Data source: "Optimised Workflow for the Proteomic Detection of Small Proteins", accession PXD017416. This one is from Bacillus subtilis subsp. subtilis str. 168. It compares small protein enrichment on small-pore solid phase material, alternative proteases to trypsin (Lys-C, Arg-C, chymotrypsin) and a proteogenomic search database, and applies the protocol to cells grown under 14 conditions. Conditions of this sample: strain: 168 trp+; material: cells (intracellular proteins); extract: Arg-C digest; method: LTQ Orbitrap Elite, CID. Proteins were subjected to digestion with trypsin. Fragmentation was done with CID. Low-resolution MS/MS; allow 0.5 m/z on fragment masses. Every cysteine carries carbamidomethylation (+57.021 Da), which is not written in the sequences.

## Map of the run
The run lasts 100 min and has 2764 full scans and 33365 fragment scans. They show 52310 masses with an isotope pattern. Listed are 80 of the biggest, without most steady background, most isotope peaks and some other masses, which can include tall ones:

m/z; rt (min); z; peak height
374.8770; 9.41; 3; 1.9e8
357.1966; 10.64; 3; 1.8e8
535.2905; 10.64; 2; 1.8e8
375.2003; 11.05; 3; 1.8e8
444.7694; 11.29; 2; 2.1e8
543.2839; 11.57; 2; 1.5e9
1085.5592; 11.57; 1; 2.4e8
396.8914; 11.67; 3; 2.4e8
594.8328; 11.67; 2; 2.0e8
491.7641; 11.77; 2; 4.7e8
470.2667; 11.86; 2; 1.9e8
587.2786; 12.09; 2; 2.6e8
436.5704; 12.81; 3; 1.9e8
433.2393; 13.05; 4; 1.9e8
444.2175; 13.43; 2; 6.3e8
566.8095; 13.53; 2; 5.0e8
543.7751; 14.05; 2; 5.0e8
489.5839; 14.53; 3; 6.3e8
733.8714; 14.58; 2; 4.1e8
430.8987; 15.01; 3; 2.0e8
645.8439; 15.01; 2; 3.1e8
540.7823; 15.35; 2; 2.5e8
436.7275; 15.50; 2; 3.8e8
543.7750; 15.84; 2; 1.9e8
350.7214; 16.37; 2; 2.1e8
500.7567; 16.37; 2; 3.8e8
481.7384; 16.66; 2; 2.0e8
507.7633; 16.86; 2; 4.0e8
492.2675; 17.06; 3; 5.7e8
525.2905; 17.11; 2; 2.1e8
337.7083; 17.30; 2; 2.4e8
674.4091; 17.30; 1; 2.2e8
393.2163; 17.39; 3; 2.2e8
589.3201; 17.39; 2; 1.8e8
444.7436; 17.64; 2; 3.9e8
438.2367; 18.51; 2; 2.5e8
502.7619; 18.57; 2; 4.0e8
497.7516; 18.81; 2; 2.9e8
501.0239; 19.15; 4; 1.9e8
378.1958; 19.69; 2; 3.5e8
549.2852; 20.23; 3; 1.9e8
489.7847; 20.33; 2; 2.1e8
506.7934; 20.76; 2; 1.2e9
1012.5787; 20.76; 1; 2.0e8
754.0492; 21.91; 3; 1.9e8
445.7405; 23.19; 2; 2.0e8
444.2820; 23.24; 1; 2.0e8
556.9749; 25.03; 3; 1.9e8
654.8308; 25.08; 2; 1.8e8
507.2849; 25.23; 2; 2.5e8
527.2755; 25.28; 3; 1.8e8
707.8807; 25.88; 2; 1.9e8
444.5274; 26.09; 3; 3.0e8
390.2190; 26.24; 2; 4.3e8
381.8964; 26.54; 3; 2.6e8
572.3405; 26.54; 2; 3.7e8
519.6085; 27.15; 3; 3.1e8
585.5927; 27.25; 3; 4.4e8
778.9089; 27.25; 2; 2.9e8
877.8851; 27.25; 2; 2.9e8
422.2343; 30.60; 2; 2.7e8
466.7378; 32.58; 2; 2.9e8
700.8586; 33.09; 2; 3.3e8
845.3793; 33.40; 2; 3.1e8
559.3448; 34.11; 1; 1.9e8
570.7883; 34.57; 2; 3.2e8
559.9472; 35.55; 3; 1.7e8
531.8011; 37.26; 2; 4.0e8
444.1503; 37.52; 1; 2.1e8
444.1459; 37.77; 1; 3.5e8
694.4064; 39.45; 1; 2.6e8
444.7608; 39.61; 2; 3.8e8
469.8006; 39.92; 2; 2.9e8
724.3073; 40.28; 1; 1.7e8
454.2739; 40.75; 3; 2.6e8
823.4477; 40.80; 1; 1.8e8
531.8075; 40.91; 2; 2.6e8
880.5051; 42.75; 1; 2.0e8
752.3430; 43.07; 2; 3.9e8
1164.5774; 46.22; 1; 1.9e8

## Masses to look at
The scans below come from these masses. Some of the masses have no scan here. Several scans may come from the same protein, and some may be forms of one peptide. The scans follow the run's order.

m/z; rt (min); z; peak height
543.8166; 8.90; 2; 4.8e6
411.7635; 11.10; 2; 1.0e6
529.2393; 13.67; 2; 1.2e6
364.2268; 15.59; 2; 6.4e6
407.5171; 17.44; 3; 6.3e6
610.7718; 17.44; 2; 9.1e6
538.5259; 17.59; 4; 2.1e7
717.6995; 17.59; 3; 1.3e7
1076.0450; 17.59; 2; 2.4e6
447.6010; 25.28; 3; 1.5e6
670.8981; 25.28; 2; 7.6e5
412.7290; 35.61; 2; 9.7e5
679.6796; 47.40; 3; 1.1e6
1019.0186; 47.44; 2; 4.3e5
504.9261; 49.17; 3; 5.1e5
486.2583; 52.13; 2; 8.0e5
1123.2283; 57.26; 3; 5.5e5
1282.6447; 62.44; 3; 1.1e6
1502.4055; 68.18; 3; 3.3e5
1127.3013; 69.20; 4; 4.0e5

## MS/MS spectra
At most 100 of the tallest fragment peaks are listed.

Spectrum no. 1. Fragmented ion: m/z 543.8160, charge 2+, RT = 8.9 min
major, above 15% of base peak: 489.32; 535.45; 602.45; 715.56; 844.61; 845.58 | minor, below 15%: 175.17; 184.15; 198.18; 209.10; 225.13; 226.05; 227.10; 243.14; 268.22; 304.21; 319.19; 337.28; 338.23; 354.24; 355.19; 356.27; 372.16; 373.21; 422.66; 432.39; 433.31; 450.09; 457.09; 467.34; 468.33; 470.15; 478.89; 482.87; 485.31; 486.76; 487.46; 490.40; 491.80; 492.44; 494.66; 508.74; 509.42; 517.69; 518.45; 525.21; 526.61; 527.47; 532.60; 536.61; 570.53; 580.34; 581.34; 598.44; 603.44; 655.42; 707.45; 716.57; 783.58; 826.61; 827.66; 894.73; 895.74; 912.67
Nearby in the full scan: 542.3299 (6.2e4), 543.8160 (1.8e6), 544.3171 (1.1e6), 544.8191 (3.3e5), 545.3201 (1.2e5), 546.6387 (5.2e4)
Candidate sequences:
* NKEIIGKER: 0.99
Assignments: y7+ at 844.61; y6+ at 715.56; y5+ at 602.45; y4+ at 489.32; y7+ isotope at 845.58; b3+ at 372.16; y6+ isotope at 716.57; y8++ at 486.76; b4+ at 485.31; b5+ at 598.44; y5+ isotope at 603.44; b2-NH3+ at 226.05; b2+ at 243.14; b3-H2O+ at 354.24; y4+ isotope at 490.40; b4-NH3+ at 468.33; b4-H2O+ at 467.34; y7-H2O+ at 826.61; y3+ at 432.39; b3+ isotope at 373.21; b2-H2O+ at 225.13; y1+ at 175.17; b8+ at 912.67; y7-H2O+ isotope at 827.66

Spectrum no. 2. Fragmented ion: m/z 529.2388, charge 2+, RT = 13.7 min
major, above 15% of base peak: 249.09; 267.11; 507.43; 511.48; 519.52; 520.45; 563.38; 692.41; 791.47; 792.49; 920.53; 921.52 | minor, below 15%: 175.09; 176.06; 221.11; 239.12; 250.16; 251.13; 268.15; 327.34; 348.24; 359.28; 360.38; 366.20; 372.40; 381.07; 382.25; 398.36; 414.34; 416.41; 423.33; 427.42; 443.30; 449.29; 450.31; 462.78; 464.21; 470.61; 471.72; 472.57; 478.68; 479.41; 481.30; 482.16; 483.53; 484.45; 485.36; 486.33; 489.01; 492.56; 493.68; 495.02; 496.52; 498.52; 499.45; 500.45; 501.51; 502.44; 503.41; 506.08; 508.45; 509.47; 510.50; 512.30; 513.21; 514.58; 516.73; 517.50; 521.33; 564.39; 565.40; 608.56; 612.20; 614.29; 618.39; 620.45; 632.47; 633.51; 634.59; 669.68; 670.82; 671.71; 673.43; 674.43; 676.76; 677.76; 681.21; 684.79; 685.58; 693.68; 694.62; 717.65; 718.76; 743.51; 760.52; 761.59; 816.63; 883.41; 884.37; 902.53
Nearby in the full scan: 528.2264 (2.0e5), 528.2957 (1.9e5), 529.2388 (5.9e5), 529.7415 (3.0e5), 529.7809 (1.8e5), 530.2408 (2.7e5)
Candidate sequences:
* HEVELCDR: 0.99
Assignments: y6+ at 791.47; precursor-H2O++ at 520.45; y7+ at 920.53; b2+ at 267.11; y6+ isotope at 792.49; y5+ at 692.41; b2-H2O+ at 249.09; y4+ at 563.38; y7+ isotope at 921.52; b3-H2O+ at 348.24; y3+ at 450.31; b7+ at 883.41; b3+ at 366.20; y4+ isotope at 564.39; y7-H2O+ at 902.53; b7+ isotope at 884.37

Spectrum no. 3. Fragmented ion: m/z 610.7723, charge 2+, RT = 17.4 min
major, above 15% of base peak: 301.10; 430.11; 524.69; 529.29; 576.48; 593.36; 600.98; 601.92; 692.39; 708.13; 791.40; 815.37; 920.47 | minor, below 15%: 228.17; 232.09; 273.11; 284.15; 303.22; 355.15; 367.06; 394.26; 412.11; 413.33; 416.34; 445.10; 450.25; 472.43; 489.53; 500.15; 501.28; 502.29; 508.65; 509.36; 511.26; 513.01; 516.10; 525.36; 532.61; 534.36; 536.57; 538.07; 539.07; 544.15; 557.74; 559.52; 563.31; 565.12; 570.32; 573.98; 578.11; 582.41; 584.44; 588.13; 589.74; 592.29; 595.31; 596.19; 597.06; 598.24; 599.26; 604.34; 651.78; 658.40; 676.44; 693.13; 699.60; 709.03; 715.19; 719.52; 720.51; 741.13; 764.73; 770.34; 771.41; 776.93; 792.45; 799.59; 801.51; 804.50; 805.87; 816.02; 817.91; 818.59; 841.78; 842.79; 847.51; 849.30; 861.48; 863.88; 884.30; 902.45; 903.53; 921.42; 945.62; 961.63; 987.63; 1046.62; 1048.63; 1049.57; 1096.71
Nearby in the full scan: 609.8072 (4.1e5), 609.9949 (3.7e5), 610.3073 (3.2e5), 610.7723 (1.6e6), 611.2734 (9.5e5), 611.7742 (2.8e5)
Compared with scan 2, this peptide measures about 163.07 Da heavier. Recurring here: that scan's y3+, y4+, y5+, y6+ and y7+. Moved by the same mass: that scan's b2+ to 430.11 (b3+ here), b3+ to 529.29 (b4+ here).
Candidate sequences:
* YHEVELCDR: 0.99
Assignments: y7+ at 920.47; b4+ at 529.29; b2+ at 301.10; y6+ at 791.40; b3+ at 430.11; y5+ at 692.39; y4+ at 563.31; y7-H2O+ at 902.45; b2-NH3+ at 284.15; y3+ at 450.25; y7+ isotope at 921.42; b5+ at 658.40; b3-H2O+ at 412.11; b6+ at 771.41; y6+ isotope at 792.45; b4-H2O+ at 511.26

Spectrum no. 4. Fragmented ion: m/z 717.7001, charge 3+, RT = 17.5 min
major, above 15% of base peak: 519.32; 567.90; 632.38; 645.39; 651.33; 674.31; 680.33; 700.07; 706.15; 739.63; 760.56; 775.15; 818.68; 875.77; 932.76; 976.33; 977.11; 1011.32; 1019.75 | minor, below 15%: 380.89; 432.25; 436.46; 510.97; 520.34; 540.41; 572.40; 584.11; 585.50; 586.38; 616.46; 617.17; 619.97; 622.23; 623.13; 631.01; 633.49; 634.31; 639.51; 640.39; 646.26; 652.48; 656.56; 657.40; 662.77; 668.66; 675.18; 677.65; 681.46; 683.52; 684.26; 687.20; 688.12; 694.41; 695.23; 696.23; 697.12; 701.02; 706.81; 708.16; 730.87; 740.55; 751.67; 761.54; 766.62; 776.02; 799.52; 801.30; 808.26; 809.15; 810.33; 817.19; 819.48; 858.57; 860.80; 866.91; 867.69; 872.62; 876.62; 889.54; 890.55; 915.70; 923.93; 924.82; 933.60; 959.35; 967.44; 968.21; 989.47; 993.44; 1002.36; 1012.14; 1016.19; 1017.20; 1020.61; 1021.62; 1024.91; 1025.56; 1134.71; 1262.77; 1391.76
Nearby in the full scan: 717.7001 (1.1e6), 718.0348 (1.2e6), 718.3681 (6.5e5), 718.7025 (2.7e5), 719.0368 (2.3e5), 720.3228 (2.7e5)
Candidate sequences:
* LSSNNSASQKNMEKLSSGLR: 0.99
Assignments: y18+++ at 651.33; y19+++ at 680.33; y18++ at 976.33; y15++ at 818.68; y6+ at 632.38; y16++ at 875.77; y14++ at 775.15; y5+ at 519.32; y17++ or b18++ at 932.76; y13++ at 739.63; b7+ at 674.31; y19++ at 1019.75; y7+ or b14++ at 760.56; y10++ at 567.90; y6+ isotope at 633.49; y17+++ or b18+++ at 622.23; y8+ at 889.54; y9+ at 1020.61; b15++ at 817.19; y7++ at 380.89; y4+ at 432.25; y5+ isotope at 520.34; y8+ isotope at 890.55; b13+ at 1391.76; y10+ at 1134.71; b7+ isotope at 675.18; y9+ isotope at 1021.62; y11+ at 1262.77

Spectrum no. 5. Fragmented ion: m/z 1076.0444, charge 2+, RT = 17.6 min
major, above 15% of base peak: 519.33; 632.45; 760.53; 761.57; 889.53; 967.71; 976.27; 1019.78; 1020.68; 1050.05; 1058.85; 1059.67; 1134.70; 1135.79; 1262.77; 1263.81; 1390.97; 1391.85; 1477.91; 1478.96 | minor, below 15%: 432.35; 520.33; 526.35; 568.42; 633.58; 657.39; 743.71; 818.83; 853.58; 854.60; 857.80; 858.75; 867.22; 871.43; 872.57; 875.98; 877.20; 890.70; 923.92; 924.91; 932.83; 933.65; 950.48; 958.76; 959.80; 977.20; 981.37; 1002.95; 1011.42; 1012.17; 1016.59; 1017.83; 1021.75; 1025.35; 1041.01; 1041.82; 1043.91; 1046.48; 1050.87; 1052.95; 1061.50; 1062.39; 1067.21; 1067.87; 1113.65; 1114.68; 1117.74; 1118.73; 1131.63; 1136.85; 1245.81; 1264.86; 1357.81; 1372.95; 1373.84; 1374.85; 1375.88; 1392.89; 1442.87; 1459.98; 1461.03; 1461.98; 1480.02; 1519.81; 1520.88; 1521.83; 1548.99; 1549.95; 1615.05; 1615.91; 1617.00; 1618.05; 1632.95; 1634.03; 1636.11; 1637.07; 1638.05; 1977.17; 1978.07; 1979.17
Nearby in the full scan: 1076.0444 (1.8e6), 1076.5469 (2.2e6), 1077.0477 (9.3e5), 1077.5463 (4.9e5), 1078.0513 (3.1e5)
Same neutral mass as scan 4, in a different charge state and at about the same time. Recurring here: that scan's y5+, y6+, y9+, y10+, y11+, y15++, y18++ and y19++.
Candidate sequences:
* LSSNNSASQKNMEKLSSGLR: 0.99
Assignments: y10+ at 1134.70; y7+ at 760.53; y11+ at 1262.77; y13+ at 1477.91; y18++ at 976.27; y9+ at 1020.68; y10+ isotope at 1135.79; y6+ at 632.45; y13+ isotope at 1478.96; y5+ at 519.33; y11+ isotope at 1263.81; y19++ at 1019.78; b9+ or y8+ at 889.53; b13+ at 1391.85; y12+ at 1390.97; y14+ at 1548.99; y10-NH3+ at 1117.74; y17++ or b18++ at 932.83; y9+ isotope at 1021.75; y15+ at 1636.11; b15+ at 1632.95; y12-NH3+ or b13-H2O+ at 1373.84; b14+ at 1519.81; y6+ isotope at 633.58; precursor-H2O++ at 1067.21; y14+ isotope at 1549.95; y15++ at 818.83; b13+ isotope at 1392.89; y4+ at 432.35; b15+ isotope at 1634.03; b15-H2O+ at 1615.05; y10-NH3+ isotope at 1118.73; b19+ at 1977.17; b19+ isotope at 1978.07; y5+ isotope at 520.33; y15+ isotope at 1637.07; b11+ at 1131.63; b9-H2O+ at 871.43; b14+ isotope at 1520.88; b11-NH3+ at 1114.68; y13-H2O+ at 1459.98; y12-H2O+ at 1372.95; b7-NH3+ at 657.39; b11-H2O+ at 1113.65

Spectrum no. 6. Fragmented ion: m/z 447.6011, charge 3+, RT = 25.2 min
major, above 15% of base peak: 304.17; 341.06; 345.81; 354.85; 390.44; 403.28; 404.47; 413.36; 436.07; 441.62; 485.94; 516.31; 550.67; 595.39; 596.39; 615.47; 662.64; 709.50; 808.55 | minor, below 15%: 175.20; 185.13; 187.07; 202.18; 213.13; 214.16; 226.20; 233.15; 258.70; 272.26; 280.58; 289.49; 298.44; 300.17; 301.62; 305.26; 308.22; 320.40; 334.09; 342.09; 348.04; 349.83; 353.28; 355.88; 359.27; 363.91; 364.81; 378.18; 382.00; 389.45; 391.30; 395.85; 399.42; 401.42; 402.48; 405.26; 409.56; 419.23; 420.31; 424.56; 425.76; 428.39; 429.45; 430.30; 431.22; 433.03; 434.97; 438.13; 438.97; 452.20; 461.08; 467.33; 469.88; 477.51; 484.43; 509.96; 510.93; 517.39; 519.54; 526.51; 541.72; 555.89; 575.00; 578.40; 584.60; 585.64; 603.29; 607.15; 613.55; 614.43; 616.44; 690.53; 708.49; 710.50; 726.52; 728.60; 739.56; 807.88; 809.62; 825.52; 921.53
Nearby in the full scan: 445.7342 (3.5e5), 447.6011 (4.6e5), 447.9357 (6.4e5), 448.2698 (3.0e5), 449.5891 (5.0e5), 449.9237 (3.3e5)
Candidate sequences:
* QLENKIVIVER: 0.99
Assignments: y4+ at 516.31; y5+ at 615.47; precursor-H2O+++ at 441.62; y3+ at 403.28; b6-H2O++ at 354.85; b5-H2O+ at 595.39; y8++ at 485.94; b7++ at 413.36; y2+ at 304.17; y9++ at 550.67; b5-H2O+ isotope at 596.39; y4++ at 258.70; y5+ isotope at 616.44; y4+ isotope at 517.39; y5++ at 308.22; y6++ at 364.81; y6+ at 728.60; b6+ at 726.52; b7+ at 825.52; y1+ at 175.20

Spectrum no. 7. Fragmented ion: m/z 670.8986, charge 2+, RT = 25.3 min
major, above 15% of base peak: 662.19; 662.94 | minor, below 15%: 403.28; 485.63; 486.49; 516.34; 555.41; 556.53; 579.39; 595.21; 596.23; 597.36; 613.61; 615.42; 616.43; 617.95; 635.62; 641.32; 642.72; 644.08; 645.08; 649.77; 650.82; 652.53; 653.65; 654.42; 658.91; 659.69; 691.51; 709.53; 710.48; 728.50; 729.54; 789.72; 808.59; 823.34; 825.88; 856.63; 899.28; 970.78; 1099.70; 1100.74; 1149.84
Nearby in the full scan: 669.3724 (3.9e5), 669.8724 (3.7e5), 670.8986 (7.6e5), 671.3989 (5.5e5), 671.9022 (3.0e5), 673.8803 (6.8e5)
Same neutral mass as scan 6, in a different charge state and at about the same time. The peaks in common include scan 6's y3+, y4+, y5+ and y6+.
Candidate sequences:
* QLENKIVIVER: 0.99
Assignments: precursor-H2O++ at 662.19; y6+ at 728.50; y5+ at 615.42; b6-NH3+ at 709.53; y4+ at 516.34; y5+ isotope at 616.43; y3+ at 403.28; y6+ isotope at 729.54; y7+ at 856.63

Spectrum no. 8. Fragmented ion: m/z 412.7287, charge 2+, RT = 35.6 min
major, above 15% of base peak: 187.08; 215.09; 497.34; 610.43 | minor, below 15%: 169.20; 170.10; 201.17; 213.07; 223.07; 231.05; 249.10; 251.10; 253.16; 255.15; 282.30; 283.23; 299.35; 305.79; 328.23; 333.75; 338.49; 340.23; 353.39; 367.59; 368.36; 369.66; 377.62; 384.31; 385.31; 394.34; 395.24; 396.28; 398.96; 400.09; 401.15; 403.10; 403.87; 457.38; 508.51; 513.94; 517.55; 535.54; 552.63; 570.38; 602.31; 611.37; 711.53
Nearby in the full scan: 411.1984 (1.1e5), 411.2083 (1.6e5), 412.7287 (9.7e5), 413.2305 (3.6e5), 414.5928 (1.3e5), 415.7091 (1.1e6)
Candidate sequences:
* DVIEIVH: 0.95
Assignments: y5+ at 610.43; a2+ at 187.08; y4+ at 497.34; b2+ at 215.09; y5++ at 305.79; precursor-H2O++ at 403.87; y4++ at 249.10; y3+ at 368.36; b3+ at 328.23; b4+ at 457.38; y5+ isotope at 611.37

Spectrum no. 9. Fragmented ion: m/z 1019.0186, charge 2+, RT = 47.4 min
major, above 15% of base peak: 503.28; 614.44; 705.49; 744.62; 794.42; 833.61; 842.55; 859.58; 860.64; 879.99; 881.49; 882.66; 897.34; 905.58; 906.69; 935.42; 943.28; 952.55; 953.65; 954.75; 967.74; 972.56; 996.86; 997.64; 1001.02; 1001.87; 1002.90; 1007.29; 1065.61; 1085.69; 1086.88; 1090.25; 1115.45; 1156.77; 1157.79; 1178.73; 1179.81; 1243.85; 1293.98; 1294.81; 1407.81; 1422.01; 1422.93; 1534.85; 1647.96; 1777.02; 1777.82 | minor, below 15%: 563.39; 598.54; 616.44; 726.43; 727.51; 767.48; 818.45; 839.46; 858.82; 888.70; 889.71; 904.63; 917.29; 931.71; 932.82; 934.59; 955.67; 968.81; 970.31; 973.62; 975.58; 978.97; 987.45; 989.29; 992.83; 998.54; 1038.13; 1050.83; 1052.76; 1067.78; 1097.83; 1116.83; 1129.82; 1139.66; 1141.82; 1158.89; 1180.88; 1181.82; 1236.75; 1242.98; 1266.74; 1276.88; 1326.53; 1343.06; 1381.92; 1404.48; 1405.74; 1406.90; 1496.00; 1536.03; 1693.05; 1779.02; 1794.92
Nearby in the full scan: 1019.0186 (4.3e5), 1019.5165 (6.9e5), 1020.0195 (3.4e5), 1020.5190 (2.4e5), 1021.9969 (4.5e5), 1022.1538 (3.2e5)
Candidate sequences:
* KDTGTIQDLLASYQLENK: 0.99
Assignments: y8+ at 952.55; y7+ at 881.49; y10+ at 1178.73; b8+ at 859.58; y9+ at 1065.61; b10+ at 1085.69; b16+ at 1777.02; b11+ at 1156.77; y11+ at 1293.98; y12+ at 1422.01; y13+ at 1534.85; y10+ isotope at 1179.81; y6+ at 794.42; b9+ at 972.56; y7+ isotope at 882.66; y8+ isotope at 953.65; b8+ isotope at 860.64; y11+ isotope at 1294.81; b5+ or y4+ at 503.28; y12+ isotope at 1422.93; b11+ isotope at 1157.79; y5-NH3+ at 614.44; b10+ isotope at 1086.88; b8-NH3+ at 842.55; b12+ at 1243.85; b15+ at 1647.96; b13+ isotope at 1407.81; b13+ at 1406.90; b9+ isotope at 973.62; y15+ at 1693.05; b11-NH3+ at 1139.66; b6+ at 616.44; y8-H2O+ at 934.59; b7-H2O+ at 726.43; y13+ isotope at 1536.03

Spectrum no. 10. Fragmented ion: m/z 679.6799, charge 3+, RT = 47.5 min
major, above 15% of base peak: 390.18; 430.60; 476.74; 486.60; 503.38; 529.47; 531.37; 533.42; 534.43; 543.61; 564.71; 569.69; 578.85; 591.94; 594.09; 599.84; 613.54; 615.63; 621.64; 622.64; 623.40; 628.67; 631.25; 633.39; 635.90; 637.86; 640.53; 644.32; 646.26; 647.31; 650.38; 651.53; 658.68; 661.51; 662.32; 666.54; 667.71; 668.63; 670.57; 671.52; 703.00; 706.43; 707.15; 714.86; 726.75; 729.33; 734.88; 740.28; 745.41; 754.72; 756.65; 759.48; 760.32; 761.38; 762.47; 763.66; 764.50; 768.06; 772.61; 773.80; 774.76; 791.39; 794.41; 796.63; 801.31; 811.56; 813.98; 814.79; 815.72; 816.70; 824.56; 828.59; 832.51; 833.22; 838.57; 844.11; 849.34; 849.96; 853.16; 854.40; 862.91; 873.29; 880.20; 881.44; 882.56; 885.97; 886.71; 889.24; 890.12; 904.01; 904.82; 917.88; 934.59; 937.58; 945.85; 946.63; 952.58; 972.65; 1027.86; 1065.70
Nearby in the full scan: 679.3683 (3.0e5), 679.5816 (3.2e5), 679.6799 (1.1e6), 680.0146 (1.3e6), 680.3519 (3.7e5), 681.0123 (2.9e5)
The same neutral mass as scan 9, in a different charge state and at about the same time. Shared peaks include that scan's b9+, y6+, y7+, y8+ and y9+.
Candidate sequences:
* KDTGTIQDLLASYQLENK: 0.99
Assignments: b16++ at 889.24; y7+ at 881.44; y8+ at 952.58; y6+ at 794.41; b11++ at 578.85; b15++ at 824.56; y13++ or b14++ at 768.06; b10++ at 543.61; y4+ or b5+ at 503.38; y5+ at 631.25; y9+ at 1065.70; y7+ isotope at 882.56; b9+ at 972.65; y9++ at 533.42; y3+ at 390.18

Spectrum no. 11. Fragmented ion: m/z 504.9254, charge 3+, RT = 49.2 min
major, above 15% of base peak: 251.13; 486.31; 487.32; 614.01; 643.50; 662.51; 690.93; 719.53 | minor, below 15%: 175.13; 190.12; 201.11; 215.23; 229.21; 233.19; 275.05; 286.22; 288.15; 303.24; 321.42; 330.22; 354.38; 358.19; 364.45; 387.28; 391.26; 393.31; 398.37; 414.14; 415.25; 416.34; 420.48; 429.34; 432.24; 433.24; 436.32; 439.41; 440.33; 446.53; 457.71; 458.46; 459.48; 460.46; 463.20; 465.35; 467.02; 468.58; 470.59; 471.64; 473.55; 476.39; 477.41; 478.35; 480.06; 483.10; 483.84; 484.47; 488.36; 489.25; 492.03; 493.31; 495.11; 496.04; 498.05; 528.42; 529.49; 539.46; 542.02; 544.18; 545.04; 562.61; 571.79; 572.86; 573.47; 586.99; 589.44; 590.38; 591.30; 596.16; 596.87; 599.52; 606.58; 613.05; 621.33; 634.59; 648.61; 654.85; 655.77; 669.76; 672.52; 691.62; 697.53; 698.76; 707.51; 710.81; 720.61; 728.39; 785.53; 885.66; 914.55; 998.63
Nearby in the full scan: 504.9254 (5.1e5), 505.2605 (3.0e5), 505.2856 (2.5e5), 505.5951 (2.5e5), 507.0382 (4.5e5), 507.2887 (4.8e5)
Candidate sequences:
* DRDVIEIVHFVGGG: 0.99
Assignments: b11++ at 662.51; b12++ at 690.93; b13++ at 719.53; b4+ at 486.31; b6+ at 728.39; y3+ at 190.12; y8+ at 785.53; b3+ at 387.28; y9+ at 914.55

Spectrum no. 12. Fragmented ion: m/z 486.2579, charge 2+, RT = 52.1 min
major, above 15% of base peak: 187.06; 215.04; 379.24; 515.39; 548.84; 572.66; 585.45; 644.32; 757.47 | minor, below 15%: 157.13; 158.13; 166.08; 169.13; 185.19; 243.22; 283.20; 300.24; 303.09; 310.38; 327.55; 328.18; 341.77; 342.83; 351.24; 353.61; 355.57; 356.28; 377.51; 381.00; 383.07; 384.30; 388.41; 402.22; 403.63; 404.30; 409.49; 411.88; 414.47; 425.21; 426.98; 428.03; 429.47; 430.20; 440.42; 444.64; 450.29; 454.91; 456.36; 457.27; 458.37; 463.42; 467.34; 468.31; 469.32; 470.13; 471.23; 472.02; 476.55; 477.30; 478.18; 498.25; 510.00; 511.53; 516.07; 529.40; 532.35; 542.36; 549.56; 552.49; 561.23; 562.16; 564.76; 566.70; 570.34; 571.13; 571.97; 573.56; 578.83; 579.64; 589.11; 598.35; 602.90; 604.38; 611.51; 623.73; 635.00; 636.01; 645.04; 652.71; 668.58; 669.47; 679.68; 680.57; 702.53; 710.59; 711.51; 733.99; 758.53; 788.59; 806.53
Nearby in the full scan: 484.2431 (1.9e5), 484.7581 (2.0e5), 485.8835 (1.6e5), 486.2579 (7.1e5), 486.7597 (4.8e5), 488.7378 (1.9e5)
Against scan 8, the neutral mass is about 147.06 Da heavier. Shared peaks include that scan's b2+, b3+ and b4+. Shifted by that mass, divided by the ion's charge: that scan's y3+ to 515.39 (y4+ here), y4+ to 644.32 (y5+ here), y5+ to 757.47 (y6+ here), y5++ to 379.24 (y6++ here).
Candidate sequences:
* DVIEIVHF: 0.99
Assignments: y6+ at 757.47; y5+ at 644.32; y6++ at 379.24; a2+ at 187.06; y4+ at 515.39; b2+ at 215.04; b3+ at 328.18; b4+ at 457.27; y3+ at 402.22; b7+ at 806.53; b5+ at 570.34; y2+ at 303.09; b6+ at 669.47; b4+ isotope at 458.37; y1+ at 166.08; y6+ isotope at 758.53

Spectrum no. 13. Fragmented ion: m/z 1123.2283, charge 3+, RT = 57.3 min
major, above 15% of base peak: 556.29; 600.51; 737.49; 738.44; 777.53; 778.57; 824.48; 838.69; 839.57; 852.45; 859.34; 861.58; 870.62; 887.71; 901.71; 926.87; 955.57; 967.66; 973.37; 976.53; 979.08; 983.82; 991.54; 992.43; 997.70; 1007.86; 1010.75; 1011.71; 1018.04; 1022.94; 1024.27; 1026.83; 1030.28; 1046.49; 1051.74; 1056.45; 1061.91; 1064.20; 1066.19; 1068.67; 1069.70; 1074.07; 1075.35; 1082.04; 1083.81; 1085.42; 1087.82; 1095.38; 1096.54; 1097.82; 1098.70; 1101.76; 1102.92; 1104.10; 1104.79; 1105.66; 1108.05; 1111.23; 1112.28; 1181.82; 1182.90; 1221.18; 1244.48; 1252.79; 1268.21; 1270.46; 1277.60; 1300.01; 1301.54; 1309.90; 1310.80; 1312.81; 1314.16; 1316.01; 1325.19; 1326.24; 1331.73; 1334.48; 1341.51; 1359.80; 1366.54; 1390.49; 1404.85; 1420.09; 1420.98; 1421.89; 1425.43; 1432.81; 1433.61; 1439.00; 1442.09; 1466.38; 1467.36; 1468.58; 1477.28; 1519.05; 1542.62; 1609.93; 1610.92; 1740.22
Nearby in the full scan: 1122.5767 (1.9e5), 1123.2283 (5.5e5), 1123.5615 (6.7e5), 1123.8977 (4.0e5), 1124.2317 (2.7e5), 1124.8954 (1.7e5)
Candidate sequences:
* GLEMASKNAQDGISLIQ[Deamidated]TAEGALTETHAILQR: 0.90
Assignments: y9+ at 1068.67; y12+ at 1309.90; y8+ at 967.66; y9+ isotope at 1069.70; b28++ at 1420.09; y6+ at 737.49; y25++ at 1326.24; y20++ at 1083.81; y15+ at 1610.92; y7+ at 838.69; y26++ at 1390.49; y10+ at 1181.82; y5+ at 600.51; y18++ at 983.82; y11+ at 1252.79; y16++ or b17-H2O++ at 870.62; y13+ at 1439.00; b20++ at 1030.28; b30+++ at 1022.94; y9-NH3+ at 1051.74

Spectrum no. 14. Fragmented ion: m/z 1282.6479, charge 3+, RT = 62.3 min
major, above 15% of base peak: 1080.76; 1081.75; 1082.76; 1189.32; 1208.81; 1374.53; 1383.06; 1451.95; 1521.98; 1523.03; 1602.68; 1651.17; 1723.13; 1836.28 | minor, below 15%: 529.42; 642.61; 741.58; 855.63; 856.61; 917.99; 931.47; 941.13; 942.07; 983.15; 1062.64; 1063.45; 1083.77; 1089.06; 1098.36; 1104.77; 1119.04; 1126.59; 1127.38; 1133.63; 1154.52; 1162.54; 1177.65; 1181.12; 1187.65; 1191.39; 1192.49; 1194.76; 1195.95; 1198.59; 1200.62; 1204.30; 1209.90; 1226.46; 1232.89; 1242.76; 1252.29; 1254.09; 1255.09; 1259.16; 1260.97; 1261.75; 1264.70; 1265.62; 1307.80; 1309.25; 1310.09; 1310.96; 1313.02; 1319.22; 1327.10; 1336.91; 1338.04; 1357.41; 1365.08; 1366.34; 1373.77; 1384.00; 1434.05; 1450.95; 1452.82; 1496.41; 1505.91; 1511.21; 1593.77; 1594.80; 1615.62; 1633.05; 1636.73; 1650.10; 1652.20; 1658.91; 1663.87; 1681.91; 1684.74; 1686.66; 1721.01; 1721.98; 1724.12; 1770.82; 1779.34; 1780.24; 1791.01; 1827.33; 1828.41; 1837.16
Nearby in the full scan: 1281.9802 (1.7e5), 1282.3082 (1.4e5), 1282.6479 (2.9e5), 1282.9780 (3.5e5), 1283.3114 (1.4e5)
Candidate sequences:
* EM[Oxidation]SDFTKNNILSQASQAMLAQANQQPQNVLQLLR: 0.80
* EMSDFTKNNILSQASQAM[Oxidation]LAQANQQPQNVLQLLR: 0.20
Assignments for the leading candidate: y9+ at 1080.76; y9+ isotope at 1081.75; y10+ at 1208.81; b29++ or y29-NH3++ at 1602.68; y13+ at 1521.98; y12+ at 1450.95; b29-H2O++ at 1593.77; y10+ isotope at 1209.90; y14+ at 1650.10; b32++ at 1780.24; y15+ at 1721.01; y5+ at 642.61; b22++ at 1198.59; y15+ isotope at 1721.98; y11+ at 1336.91; y4+ at 529.42; y7+ at 855.63; y11+ isotope at 1338.04; y17++ at 983.15; y30++ at 1684.74; y6+ at 741.58

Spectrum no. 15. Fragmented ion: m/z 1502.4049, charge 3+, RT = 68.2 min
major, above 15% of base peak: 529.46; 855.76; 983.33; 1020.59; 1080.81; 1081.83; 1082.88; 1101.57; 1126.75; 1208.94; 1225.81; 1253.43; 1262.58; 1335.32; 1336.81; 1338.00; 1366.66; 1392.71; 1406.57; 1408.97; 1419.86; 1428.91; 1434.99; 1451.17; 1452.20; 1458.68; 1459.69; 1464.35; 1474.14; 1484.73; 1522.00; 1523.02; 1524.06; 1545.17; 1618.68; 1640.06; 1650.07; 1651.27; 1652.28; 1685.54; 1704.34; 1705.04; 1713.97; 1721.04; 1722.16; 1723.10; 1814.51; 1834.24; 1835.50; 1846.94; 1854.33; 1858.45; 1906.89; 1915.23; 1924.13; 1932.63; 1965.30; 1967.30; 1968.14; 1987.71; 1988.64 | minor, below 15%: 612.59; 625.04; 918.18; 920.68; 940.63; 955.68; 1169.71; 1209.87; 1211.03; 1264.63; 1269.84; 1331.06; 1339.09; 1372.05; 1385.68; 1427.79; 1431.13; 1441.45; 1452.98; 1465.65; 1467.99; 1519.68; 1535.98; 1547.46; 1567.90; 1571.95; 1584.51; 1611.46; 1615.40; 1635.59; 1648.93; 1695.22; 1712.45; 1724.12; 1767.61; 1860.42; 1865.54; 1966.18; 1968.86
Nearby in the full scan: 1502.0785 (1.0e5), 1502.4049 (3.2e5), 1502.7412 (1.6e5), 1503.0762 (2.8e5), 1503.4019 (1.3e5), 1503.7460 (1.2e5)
Candidate sequences:
* DVDMAKEMSDFTKNNILSQASQAM[Oxidation]LAQANQQPQNVLQLLR: 0.80
* DVDMAKEM[Oxidation]SDFTKNNILSQASQAMLAQANQQPQNVLQLLR: 0.05
Assignments for the leading candidate: y9+ at 1080.81; y15+ at 1721.04; y15+ isotope at 1722.16; y11+ or b24++ at 1336.81; y14+ at 1650.07; y13+ at 1522.00; y10+ at 1208.94; y14+ isotope at 1651.27; b26++ at 1428.91; b26-H2O++ at 1419.86; y7+ at 855.76; y13+ isotope at 1523.02; b35++ at 1932.63; y4+ at 529.46; y35++ at 1987.71; y16+ at 1834.24; b18++ at 1020.59; y10+ isotope at 1209.87; y21++ at 1169.71

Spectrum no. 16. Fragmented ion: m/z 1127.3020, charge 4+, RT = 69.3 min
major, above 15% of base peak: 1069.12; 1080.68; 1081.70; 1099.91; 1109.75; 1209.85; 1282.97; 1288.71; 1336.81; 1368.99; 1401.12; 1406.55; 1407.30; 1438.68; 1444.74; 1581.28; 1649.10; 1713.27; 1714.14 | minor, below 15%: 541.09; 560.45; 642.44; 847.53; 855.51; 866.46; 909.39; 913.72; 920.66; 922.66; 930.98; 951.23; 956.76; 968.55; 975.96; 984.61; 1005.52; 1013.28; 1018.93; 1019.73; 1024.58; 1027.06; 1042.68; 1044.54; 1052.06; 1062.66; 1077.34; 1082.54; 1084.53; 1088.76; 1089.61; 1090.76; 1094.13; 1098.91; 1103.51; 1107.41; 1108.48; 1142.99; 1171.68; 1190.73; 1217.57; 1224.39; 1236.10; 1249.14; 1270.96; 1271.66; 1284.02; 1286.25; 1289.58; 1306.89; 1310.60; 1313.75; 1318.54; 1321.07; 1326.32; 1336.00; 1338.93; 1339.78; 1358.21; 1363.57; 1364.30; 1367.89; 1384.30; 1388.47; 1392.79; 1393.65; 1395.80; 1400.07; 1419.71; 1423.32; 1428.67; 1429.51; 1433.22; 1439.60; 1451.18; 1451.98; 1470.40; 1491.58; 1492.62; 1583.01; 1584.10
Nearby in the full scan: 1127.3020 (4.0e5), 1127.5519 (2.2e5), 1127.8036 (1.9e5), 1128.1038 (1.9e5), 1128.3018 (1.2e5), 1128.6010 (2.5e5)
Candidate sequences:
* DVDM[Oxidation]AKEMSDFTKNNILSQASQAMLAQANQQPQNVLQLLR with an M+1 precursor: 0.50
* DVDMAKEM[Oxidation]SDFTKNNILSQASQAMLAQANQQPQ[Deamidated]NVLQLLR: 0.10
* DVDM[Oxidation]AKEMSDFTKNNILSQASQAMLAQANQQPQ[Deamidated]NVLQLLR: 0.05
* DVDM[Oxidation]AKEMSDFTKNNILSQASQAMLAQANQQ[Deamidated]PQNVLQLLR: 0.05
Assignments for the leading candidate: b39+++ at 1444.74; y9+ at 1080.68; b35+++ at 1288.71; y9+ isotope at 1081.70; b31++ at 1713.27; y11+ or b24++ at 1336.81; y5+ at 642.44; b26++ at 1428.67; b27++ at 1492.62; y9++ at 541.09; b23++ at 1270.96; y9-H2O+ at 1062.66; b25-H2O++ at 1384.30; y7+ at 855.51; b26-H2O++ at 1419.71; b9-H2O+ at 1005.52; b21++ at 1171.68

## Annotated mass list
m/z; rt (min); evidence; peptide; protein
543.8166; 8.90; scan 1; NKEIIGKER; thiS
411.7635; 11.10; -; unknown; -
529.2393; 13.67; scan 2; HEVELCDR; thiS
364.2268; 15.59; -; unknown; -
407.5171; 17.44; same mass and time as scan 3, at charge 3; YHEVELCDR; thiS
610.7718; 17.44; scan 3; YHEVELCDR; thiS
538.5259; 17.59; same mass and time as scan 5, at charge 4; LSSNNSASQKNMEKLSSGLR; hag
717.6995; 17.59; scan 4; LSSNNSASQKNMEKLSSGLR; hag
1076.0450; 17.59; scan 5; LSSNNSASQKNMEKLSSGLR; hag
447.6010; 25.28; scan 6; QLENKIVIVER; thiS
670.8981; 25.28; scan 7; QLENKIVIVER; thiS
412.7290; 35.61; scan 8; DVIEIVH; thiS
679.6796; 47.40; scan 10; KDTGTIQDLLASYQLENK; thiS
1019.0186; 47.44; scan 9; KDTGTIQDLLASYQLENK; thiS
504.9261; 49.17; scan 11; DRDVIEIVHFVGGG; thiS
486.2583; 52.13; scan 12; DVIEIVHF; thiS
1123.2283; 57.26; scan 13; GLEMASKNAQDGISLIQ[Deamidated]TAEGALTETHAILQR; a variant or close relative of hag
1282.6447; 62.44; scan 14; EM[Oxidation]SDFTKNNILSQASQAMLAQANQQPQNVLQLLR (site uncertain); a variant or close relative of hag
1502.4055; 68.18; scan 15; DVDMAKEMSDFTKNNILSQASQAM[Oxidation]LAQANQQPQNVLQLLR (site uncertain); a variant or close relative of hag
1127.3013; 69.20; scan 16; DVDM[Oxidation]AKEMSDFTKNNILSQASQAMLAQANQQPQNVLQLLR with an M+1 precursor (uncertain); a variant or close relative of hag, if the peptide is right

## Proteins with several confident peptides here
- Scans 1, 2, 3, 6, 7, 8, 9, 10, 11 and 12: 8 peptides of Sulfur carrier protein ThiS (thiS, O31617). These scans cover residues 13-66 of its 66 residues.
- Scans 4, 5, 13, 14 and 15: 4 peptides of Flagellin (hag, P02968) or of its close relatives. Scan 16 may belong here too.